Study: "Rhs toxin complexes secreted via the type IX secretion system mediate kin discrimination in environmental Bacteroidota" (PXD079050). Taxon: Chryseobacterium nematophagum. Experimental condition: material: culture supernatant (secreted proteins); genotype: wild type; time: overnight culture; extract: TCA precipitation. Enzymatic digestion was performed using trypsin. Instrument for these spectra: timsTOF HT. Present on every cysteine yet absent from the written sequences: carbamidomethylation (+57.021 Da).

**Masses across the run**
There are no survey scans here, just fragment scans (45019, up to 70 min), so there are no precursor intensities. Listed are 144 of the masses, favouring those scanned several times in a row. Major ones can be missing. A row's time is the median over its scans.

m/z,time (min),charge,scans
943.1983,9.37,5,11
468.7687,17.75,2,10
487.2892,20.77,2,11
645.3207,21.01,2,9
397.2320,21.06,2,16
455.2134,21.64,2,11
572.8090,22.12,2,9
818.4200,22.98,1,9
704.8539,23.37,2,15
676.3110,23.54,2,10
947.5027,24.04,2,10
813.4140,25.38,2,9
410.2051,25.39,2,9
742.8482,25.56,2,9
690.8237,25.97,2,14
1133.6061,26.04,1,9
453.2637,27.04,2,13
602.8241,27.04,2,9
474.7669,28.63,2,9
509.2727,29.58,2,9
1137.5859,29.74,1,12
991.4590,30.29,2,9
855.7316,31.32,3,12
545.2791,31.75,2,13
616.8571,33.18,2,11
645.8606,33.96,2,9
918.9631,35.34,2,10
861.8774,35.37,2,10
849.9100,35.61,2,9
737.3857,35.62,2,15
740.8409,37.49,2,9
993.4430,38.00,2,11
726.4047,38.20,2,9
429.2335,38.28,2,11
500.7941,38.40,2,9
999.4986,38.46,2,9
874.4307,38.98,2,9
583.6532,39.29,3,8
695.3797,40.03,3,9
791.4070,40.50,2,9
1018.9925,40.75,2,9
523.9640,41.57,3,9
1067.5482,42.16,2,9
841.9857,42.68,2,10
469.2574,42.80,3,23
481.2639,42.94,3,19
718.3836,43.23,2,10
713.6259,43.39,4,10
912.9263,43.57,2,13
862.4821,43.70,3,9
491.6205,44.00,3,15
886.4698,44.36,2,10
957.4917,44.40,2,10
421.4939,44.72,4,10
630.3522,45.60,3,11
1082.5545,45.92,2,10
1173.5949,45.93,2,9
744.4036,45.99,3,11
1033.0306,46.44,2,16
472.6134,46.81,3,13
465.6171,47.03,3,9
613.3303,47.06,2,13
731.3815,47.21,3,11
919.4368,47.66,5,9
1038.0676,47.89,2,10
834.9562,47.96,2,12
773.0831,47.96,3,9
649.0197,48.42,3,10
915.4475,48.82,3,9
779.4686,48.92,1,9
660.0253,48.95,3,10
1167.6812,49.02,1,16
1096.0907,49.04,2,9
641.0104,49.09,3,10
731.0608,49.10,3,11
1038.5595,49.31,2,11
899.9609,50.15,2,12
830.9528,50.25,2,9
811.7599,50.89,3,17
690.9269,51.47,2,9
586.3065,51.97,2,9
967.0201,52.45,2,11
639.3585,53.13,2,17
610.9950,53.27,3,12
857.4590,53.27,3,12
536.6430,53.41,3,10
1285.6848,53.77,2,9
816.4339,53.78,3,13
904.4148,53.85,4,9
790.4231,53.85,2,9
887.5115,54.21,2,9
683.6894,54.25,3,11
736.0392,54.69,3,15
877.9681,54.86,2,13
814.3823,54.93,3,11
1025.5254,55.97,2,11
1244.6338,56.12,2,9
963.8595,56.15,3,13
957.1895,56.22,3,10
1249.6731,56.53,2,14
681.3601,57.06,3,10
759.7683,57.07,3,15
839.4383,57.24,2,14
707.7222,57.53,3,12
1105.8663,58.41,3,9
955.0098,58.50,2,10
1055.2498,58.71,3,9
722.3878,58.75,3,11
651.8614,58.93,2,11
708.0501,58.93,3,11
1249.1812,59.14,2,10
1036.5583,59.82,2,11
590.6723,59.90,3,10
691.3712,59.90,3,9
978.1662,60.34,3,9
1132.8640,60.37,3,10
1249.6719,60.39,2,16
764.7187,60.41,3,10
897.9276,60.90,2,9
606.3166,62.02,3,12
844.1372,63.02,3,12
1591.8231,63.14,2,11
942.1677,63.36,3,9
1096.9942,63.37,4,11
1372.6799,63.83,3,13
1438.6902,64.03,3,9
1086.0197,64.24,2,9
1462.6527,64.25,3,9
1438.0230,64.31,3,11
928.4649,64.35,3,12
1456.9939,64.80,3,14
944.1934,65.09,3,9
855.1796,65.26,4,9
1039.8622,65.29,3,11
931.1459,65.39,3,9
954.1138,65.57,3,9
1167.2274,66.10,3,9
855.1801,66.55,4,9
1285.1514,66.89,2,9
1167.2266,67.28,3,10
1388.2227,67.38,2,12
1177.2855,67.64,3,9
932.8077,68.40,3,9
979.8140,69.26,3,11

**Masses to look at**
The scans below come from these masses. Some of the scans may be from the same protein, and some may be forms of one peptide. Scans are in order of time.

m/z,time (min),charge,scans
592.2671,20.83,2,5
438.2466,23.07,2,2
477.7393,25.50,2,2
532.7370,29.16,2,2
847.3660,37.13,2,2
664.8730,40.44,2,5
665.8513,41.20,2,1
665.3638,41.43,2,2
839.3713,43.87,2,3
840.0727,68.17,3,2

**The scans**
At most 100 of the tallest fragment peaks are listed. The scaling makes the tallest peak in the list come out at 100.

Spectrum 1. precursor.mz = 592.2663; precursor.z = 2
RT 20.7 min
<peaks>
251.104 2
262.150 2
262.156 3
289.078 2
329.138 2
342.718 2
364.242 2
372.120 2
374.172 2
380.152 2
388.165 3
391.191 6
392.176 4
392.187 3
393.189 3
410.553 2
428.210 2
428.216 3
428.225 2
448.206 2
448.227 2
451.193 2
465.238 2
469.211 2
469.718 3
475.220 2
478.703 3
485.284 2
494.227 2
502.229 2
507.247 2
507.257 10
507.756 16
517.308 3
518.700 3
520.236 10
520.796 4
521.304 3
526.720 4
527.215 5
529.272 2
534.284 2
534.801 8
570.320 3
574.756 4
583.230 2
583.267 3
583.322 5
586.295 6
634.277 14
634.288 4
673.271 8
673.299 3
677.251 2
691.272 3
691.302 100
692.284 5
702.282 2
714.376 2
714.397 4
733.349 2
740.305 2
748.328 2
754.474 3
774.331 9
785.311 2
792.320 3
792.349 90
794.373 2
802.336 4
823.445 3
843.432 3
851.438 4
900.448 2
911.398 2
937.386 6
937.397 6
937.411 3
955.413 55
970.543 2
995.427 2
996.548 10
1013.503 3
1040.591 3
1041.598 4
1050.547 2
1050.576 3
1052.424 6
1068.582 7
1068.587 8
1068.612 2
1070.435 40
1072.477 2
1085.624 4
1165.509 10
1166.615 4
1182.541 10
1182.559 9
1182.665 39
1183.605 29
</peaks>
Sequences that fit:
1) LDYTGNEESR | confident, 99%
Peaks accounted for: [(262.150, "y(2)"), (391.191, "y(3)"), (520.236, "y(4)"), (634.277, "y(5)"), (691.302, "y(6)"), (792.349, "y(7)"), (955.413, "y(8)"), (1070.435, "y(9)"), (392.176, "b(3)"), (502.229, "y(4)-H2O"), (673.299, "y(6)-H2O"), (774.331, "y(7)-H2O"), (388.165, "y(7)-NH3++"), (937.397, "y(8)-H2O"), (469.211, "y(8)-H2O++"), (1052.424, "y(9)-H2O"), (526.720, "y(9)-H2O++"), (527.215, "y(9)-NH3++"), (374.172, "b(3)-H2O"), (475.220, "b(4)-H2O"), (583.267, "prec-H2O++")]

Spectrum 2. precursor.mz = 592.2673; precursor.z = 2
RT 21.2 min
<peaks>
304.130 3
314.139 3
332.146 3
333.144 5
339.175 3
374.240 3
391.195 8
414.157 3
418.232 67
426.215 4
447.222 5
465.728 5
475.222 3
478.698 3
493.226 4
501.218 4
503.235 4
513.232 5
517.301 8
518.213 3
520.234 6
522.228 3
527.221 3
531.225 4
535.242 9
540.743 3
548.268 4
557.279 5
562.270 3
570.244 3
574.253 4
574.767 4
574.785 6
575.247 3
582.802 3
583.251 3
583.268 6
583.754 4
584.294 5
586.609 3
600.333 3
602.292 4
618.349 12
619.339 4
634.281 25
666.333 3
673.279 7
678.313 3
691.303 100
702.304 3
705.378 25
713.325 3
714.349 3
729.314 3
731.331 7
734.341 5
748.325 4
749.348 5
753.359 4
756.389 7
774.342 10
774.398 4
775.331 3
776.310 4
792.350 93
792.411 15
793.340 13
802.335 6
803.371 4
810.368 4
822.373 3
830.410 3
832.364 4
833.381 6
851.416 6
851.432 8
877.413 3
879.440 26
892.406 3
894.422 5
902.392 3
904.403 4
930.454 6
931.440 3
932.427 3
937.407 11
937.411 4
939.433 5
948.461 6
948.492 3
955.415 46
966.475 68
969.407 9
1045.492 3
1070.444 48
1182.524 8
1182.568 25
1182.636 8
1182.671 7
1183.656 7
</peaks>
Same precursor as scan 1. Shared peaks include scan 1's y(3), y(4), y(5), y(6), y(7), y(8) and y(9).
Sequences that fit:
1) LDYTGNEESR | confident, 99%
Peaks accounted for: [(391.195, "y(3)"), (520.234, "y(4)"), (634.281, "y(5)"), (691.303, "y(6)"), (792.350, "y(7)"), (955.415, "y(8)"), (1070.444, "y(9)"), (493.226, "b(4)"), (793.340, "b(7)"), (774.342, "y(7)-H2O"), (937.407, "y(8)-H2O"), (475.222, "b(4)-H2O"), (775.331, "b(7)-H2O"), (776.310, "b(7)-NH3"), (583.754, "prec-NH3++")]

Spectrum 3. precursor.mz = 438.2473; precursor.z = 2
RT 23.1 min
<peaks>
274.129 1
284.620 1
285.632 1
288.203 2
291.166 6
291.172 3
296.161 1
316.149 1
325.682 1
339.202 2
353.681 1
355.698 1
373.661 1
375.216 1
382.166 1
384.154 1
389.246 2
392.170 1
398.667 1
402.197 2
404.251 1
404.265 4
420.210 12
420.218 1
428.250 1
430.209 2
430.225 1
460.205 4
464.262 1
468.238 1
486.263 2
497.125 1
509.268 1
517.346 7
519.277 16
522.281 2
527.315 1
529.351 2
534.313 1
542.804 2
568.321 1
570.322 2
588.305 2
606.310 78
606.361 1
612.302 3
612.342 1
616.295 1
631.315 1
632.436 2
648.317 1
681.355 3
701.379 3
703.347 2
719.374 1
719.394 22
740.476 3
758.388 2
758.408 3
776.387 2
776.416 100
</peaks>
Sequences that fit:
1) VGISVEGSK | confident, 99%
Peaks accounted for: [(291.166, "y(3)"), (420.210, "y(4)"), (519.277, "y(5)"), (606.310, "y(6)"), (719.394, "y(7)"), (776.416, "y(8)"), (402.197, "y(4)-H2O"), (588.305, "y(6)-H2O"), (701.379, "y(7)-H2O"), (758.408, "y(8)-H2O"), (339.202, "b(4)-H2O"), (316.149, "internal-SVE")]

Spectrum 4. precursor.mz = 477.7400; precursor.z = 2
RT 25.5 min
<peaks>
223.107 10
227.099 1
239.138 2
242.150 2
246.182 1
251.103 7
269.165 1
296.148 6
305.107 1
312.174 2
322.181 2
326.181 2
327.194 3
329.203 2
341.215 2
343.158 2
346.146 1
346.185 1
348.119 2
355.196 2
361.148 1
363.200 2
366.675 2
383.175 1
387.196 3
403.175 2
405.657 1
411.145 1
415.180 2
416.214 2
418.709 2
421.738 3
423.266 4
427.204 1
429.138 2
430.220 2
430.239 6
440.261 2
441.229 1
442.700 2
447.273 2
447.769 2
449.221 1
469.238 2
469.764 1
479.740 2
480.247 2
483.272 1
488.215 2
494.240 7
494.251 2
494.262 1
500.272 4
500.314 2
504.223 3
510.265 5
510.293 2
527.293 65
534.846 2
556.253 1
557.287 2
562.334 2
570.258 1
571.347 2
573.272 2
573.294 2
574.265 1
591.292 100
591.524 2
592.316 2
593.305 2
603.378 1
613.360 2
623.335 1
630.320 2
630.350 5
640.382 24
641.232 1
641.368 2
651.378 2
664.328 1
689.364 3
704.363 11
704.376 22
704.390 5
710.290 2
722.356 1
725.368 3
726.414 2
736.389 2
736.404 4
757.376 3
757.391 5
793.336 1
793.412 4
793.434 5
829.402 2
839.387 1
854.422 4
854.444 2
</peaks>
Sequences that fit:
1) SYLPTM[+15.9949]AR | probable, 85%
Peaks accounted for: [(494.240, "y(4)"), (591.292, "y(5)"), (296.148, "y(5)++"), (704.376, "y(6)"), (251.103, "b(2)"), (430.239, "y(4)-CH4SO"), (527.293, "y(5)-CH4SO"), (574.265, "y(5)-NH3"), (640.382, "y(6)-CH4SO"), (223.107, "a(2)"), (346.146, "internal-PTM[+15.9949]")]

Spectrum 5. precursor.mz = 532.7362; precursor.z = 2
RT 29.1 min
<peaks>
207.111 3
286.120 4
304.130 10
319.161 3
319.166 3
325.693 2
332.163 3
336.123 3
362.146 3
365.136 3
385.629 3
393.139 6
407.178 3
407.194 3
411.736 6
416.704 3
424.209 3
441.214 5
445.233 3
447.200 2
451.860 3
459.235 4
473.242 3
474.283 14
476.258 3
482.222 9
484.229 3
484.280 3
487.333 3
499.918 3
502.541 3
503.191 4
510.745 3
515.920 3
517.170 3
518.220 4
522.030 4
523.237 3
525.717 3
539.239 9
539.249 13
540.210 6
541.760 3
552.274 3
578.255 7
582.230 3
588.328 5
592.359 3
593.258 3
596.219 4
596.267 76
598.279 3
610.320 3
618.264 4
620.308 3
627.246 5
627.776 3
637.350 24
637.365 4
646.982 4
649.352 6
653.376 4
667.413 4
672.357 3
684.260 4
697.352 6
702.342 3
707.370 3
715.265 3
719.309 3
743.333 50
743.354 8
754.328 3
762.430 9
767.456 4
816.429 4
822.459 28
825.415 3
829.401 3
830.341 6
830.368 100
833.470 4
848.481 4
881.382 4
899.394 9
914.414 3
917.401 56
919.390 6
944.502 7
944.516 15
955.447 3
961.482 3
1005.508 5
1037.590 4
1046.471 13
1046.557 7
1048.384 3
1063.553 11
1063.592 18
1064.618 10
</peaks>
Sequences that fit:
1) FSSFGGYDGK | confident, 99%
Peaks accounted for: [(319.161, "y(3)"), (482.222, "y(4)"), (539.249, "y(5)"), (596.267, "y(6)"), (743.333, "y(7)"), (830.368, "y(8)"), (917.401, "y(9)"), (578.255, "y(6)-H2O"), (407.178, "y(8)-NH3++"), (899.394, "y(9)-H2O"), (304.130, "b(3)-H2O"), (207.111, "a(2)"), (393.139, "internal-GGYD")]

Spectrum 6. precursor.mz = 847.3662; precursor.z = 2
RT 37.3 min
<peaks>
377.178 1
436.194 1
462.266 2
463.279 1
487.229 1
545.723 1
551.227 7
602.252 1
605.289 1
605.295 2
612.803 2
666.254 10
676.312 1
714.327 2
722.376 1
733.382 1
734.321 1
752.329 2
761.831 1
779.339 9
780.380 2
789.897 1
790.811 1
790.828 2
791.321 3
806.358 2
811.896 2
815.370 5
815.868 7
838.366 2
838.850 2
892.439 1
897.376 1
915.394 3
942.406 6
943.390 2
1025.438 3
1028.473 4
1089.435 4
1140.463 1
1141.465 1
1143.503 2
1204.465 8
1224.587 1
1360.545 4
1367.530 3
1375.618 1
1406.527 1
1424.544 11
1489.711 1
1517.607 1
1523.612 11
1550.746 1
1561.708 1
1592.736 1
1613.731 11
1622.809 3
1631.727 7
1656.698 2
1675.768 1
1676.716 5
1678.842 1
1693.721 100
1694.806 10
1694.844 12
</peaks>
Sequences that fit:
1) LGVGYDM[+15.9949]YLDDM[+15.9949]NR | confident, 99%
Peaks accounted for: [(436.194, "y(3)"), (551.227, "y(4)"), (666.254, "y(5)"), (779.339, "y(6)"), (942.406, "y(7)"), (1089.435, "y(8)"), (1204.465, "y(9)"), (1367.530, "y(10)"), (1424.544, "y(11)"), (1523.612, "y(12)"), (790.828, "y(13)++"), (605.295, "b(6)"), (752.329, "b(7)"), (915.394, "b(8)"), (1028.473, "b(9)"), (1143.503, "b(10)"), (487.229, "y(4)-CH4SO"), (602.252, "y(5)-CH4SO"), (1025.438, "y(8)-CH4SO"), (1140.463, "y(9)-CH4SO"), (1360.545, "y(11)-CH4SO"), (1406.527, "y(11)-H2O"), (734.321, "b(7)-H2O"), (897.376, "b(8)-H2O"), (815.370, "prec-CH4SO++"), (838.366, "prec-H2O++"), (838.850, "prec-NH3++"), (1693.721, "prec"), (815.868, "prec-CH4SO++ iso1"), (1141.465, "y(9)-CH4SO iso1")]

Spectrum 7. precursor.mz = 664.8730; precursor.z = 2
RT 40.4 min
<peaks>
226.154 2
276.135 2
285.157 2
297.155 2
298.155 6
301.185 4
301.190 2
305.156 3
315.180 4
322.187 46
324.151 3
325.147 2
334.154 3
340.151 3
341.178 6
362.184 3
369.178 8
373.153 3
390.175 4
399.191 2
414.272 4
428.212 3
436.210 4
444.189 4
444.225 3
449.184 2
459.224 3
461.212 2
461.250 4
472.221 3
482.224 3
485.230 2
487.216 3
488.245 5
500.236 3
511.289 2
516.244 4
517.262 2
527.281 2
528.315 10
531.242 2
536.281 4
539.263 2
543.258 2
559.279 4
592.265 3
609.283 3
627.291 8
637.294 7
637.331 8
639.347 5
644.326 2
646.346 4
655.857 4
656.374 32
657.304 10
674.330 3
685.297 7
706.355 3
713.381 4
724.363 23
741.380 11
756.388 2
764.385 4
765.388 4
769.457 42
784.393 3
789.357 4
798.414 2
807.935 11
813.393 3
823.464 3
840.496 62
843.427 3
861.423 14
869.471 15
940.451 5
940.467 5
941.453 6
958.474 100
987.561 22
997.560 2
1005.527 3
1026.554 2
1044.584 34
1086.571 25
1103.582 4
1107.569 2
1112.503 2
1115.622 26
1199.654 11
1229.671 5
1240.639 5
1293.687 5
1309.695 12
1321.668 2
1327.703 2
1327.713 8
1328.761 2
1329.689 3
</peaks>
Sequences that fit:
1) VNAGFAIQNLGPK | confident, 99%
Peaks accounted for: [(301.185, "y(3)"), (414.272, "y(4)"), (528.315, "y(5)"), (656.374, "y(6)"), (769.457, "y(7)"), (840.496, "y(8)"), (987.561, "y(9)"), (1044.584, "y(10)"), (1115.622, "y(11)"), (1229.671, "y(12)"), (285.157, "b(3)"), (226.154, "y(2)-H2O"), (511.289, "y(5)-NH3"), (639.347, "y(6)-NH3"), (823.464, "y(8)-NH3"), (472.221, "b(5)-NH3"), (543.258, "b(6)-NH3"), (784.393, "b(8)-NH3"), (276.135, "internal-AGF"), (390.175, "internal-NAGF")]

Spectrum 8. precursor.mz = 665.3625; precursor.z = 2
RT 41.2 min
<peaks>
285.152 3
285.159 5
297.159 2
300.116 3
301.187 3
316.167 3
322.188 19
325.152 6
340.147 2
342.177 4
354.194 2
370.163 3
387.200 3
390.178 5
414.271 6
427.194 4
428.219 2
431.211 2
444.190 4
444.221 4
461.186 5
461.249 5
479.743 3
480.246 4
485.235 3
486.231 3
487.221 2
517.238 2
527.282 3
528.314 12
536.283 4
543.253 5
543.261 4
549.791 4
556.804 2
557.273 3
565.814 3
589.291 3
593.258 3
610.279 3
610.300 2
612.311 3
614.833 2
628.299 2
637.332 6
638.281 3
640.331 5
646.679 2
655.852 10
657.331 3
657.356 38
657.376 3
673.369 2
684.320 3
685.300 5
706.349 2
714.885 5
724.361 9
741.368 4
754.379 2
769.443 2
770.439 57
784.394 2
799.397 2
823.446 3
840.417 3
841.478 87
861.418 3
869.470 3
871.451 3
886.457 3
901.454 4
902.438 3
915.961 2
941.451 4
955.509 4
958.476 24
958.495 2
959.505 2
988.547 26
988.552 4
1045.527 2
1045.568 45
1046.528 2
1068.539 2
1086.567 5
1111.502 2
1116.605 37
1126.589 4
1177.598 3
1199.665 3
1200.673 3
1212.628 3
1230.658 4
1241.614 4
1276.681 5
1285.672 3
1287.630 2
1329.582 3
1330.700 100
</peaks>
Against scan 7, this peptide measures about 0.98 Da heavier. Shared peaks include that scan's b(3), y(3), y(4) and y(5). Shifted by that mass: scan 7's y(6) to 657.356, y(7) to 770.439, y(8) to 841.478, y(9) to 988.547, y(10) to 1045.568.
Sequences that fit:
1) VNAGFAIQ[+0.9840]NLGPK | probable, 95%
Peaks accounted for: [(301.187, "y(3)"), (414.271, "y(4)"), (528.314, "y(5)"), (657.356, "y(6)"), (770.439, "y(7)"), (841.478, "y(8)"), (988.547, "y(9)"), (1045.568, "y(10)"), (1116.605, "y(11)"), (1230.658, "y(12)"), (285.152, "b(3)"), (342.177, "b(4)"), (673.369, "b(7)"), (1086.567, "b(11)"), (640.331, "y(6)-NH3"), (325.152, "b(4)-NH3"), (543.253, "b(6)-NH3"), (784.394, "b(8)-H2O"), (1068.539, "b(11)-H2O"), (390.178, "internal-NAGF")]

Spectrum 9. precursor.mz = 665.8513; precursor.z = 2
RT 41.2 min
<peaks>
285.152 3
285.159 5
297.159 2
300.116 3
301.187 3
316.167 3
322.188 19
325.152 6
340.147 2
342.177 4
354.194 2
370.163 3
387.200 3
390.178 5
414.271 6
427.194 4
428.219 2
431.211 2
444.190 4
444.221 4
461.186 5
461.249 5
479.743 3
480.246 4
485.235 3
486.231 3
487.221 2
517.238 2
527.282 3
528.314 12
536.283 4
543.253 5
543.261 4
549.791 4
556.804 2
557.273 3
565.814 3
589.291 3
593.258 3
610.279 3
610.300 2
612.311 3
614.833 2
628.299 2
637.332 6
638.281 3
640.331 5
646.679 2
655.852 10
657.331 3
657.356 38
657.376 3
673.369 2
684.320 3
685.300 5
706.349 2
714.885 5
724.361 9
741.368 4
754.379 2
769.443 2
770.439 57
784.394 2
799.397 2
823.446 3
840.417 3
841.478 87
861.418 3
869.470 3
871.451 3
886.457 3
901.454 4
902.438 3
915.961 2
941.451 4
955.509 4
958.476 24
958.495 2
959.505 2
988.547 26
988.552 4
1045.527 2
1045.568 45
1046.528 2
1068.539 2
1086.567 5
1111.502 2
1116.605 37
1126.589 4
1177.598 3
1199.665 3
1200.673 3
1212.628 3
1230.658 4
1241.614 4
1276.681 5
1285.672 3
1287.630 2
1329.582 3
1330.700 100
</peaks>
Sequences that fit:
1) VNAGFAIQ[+0.9840]NLGPK with an M+1 precursor | probable, 90%
Peaks accounted for: [(301.187, "y(3)"), (414.271, "y(4)"), (528.314, "y(5)"), (657.356, "y(6)"), (770.439, "y(7)"), (841.478, "y(8)"), (988.547, "y(9)"), (1045.568, "y(10)"), (1116.605, "y(11)"), (1230.658, "y(12)"), (285.152, "b(3)"), (342.177, "b(4)"), (673.369, "b(7)"), (1086.567, "b(11)"), (640.331, "y(6)-NH3"), (325.152, "b(4)-NH3"), (543.253, "b(6)-NH3"), (784.394, "b(8)-H2O"), (1068.539, "b(11)-H2O"), (390.178, "internal-NAGF")]

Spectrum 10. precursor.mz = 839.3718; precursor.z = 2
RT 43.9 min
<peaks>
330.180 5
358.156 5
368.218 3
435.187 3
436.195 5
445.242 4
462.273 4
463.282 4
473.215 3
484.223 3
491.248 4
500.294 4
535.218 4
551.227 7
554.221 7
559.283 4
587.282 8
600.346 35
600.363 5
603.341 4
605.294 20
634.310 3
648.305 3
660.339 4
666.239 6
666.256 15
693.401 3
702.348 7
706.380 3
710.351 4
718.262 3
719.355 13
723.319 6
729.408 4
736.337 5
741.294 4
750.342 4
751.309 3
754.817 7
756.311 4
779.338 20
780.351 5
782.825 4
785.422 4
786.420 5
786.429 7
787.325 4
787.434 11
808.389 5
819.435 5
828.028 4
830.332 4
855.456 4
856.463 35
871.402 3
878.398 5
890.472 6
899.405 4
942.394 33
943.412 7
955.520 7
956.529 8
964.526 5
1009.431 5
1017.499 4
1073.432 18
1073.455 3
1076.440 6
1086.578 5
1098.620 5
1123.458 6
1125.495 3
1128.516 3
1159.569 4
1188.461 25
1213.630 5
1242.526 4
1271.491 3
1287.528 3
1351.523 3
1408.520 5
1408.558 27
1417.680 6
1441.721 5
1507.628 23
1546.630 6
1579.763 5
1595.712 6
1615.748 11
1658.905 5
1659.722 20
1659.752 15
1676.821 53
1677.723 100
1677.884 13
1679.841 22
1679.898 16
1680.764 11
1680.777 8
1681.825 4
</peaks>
Relative to scan 6, this peptide measures about 15.99 Da lighter. The peaks in common include that scan's b(6), y(3), y(4), y(5), y(6) and y(7). Shifted by that mass: scan 6's b(7) to 736.337, b(8) to 899.405, y(8) to 1073.432, y(9) to 1188.461, y(10) to 1351.523.
Sequences that fit:
1) LGVGYDMYLDDM[+15.9949]NR | confident, 99%
Peaks accounted for: [(436.195, "y(3)"), (551.227, "y(4)"), (666.256, "y(5)"), (779.338, "y(6)"), (942.394, "y(7)"), (1073.432, "y(8)"), (1188.461, "y(9)"), (1351.523, "y(10)"), (1408.558, "y(11)"), (1507.628, "y(12)"), (782.825, "y(13)++"), (605.294, "b(6)"), (736.337, "b(7)"), (899.405, "b(8)"), (1242.526, "b(11)"), (878.398, "y(7)-CH4SO"), (1287.528, "y(10)-CH4SO"), (1546.630, "y(13)-H2O"), (587.282, "b(6)-H2O"), (871.402, "a(8)"), (1677.723, "prec"), (435.187, "internal-VGYD")]

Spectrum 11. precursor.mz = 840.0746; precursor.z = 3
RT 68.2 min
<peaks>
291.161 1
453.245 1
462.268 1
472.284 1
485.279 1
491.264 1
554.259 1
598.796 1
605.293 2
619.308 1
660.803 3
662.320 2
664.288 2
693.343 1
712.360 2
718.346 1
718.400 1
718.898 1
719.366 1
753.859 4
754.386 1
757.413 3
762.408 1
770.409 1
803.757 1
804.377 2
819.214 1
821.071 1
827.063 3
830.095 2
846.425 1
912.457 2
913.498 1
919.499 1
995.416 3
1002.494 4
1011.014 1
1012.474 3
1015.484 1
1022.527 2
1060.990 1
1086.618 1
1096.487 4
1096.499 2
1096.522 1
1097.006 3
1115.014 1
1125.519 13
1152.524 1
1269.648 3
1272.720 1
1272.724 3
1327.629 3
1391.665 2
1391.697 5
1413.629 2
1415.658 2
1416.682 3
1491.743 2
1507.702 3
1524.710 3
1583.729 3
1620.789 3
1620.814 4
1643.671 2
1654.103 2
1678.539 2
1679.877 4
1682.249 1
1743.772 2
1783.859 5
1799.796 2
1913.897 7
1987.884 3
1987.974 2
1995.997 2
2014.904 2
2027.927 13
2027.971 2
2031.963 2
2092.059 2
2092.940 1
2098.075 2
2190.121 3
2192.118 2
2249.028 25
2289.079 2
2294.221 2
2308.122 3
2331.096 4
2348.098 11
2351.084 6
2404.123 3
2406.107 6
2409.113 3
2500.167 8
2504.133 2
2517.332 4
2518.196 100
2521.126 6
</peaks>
Against scan 6, this peptide measures about 824.48 Da heavier. Recurring here: scan 6's b(6). Shifted by that mass: that scan's y(8) to 1913.897 (y(17) here), y(11) to 2249.028 (y(20) here), y(12) to 2348.098 (y(21) here).
Sequences that fit:
1) LGVGYDMYLDDMNRVGISVEGSK | probable, 90%
Peaks accounted for: [(291.161, "y(3)"), (1391.697, "y(13)"), (753.859, "y(14)++"), (1913.897, "y(17)"), (1096.499, "y(19)++"), (2249.028, "y(20)"), (2348.098, "y(21)"), (605.293, "b(6)"), (1012.474, "b(9)"), (1799.796, "b(16)"), (2331.096, "y(21)-NH3"), (2518.196, "prec"), (1097.006, "y(19)++ iso1")]

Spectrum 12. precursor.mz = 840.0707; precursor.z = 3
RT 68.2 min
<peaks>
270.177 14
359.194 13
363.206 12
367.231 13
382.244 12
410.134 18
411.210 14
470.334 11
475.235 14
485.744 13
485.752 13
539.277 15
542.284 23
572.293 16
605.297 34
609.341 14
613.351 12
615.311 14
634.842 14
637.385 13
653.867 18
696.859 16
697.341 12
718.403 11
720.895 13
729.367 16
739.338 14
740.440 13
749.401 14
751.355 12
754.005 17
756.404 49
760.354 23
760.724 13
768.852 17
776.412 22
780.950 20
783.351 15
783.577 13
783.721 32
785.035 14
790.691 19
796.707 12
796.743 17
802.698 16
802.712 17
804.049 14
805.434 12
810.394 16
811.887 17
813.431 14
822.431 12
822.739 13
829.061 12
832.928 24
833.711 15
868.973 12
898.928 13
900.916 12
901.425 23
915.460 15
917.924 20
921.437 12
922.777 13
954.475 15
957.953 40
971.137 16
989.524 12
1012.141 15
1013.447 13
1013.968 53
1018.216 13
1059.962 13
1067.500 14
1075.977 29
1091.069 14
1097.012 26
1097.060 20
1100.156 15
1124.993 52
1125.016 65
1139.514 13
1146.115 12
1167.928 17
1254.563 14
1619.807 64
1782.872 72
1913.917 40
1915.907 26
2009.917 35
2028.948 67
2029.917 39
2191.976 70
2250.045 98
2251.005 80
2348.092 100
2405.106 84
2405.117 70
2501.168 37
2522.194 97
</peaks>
Same precursor as scan 11 and at about the same time. The peaks in common include scan 11's b(6), y(17) and y(21).
Sequences that fit:
1) LGVGYDMYLDDMNRVGISVEGSK | probable, 90%
Peaks accounted for: [(776.412, "y(8)"), (1619.807, "y(15)"), (810.394, "y(15)++"), (1782.872, "y(16)"), (1913.917, "y(17)"), (2028.948, "y(18)"), (2191.976, "y(19)"), (1125.016, "y(20)++"), (2348.092, "y(21)"), (2405.106, "y(22)"), (270.177, "b(3)"), (605.297, "b(6)")]

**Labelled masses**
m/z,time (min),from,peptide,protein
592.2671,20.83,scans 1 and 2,LDYTGNEESR,Type IX secretion system protein PorV domain-containing protein (A0A3M7LDE2)
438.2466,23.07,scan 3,VGISVEGSK,Type IX secretion system protein PorV domain-containing protein (A0A3M7LDE2)
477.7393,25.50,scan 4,SYLPTM[+15.9949]AR,Type IX secretion system protein PorV domain-containing protein (A0A3M7LDE2)
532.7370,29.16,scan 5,FSSFGGYDGK,Type IX secretion system protein PorV domain-containing protein (A0A3M7LDE2)
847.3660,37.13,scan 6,LGVGYDM[+15.9949]YLDDM[+15.9949]NR,Type IX secretion system protein PorV domain-containing protein (A0A3M7LDE2)
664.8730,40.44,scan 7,VNAGFAIQNLGPK,Type IX secretion system protein PorV domain-containing protein (A0A3M7LDE2)
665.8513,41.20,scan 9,VNAGFAIQ[+0.9840]NLGPK with an M+1 precursor,Type IX secretion system protein PorV domain-containing protein (A0A3M7LDE2)
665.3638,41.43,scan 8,VNAGFAIQ[+0.9840]NLGPK,Type IX secretion system protein PorV domain-containing protein (A0A3M7LDE2)
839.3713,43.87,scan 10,LGVGYDMYLDDM[+15.9949]NR,Type IX secretion system protein PorV domain-containing protein (A0A3M7LDE2)
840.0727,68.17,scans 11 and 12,LGVGYDMYLDDMNRVGISVEGSK,Type IX secretion system protein PorV domain-containing protein (A0A3M7LDE2)

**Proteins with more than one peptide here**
- Scans 1, 2, 3, 4, 5, 6, 7, 8, 9, 10, 11 and 12: 7 peptides of Type IX secretion system protein PorV domain-containing protein (D1631_08170, A0A3M7LDE2). These scans cover residues 201-264 of its 387 residues.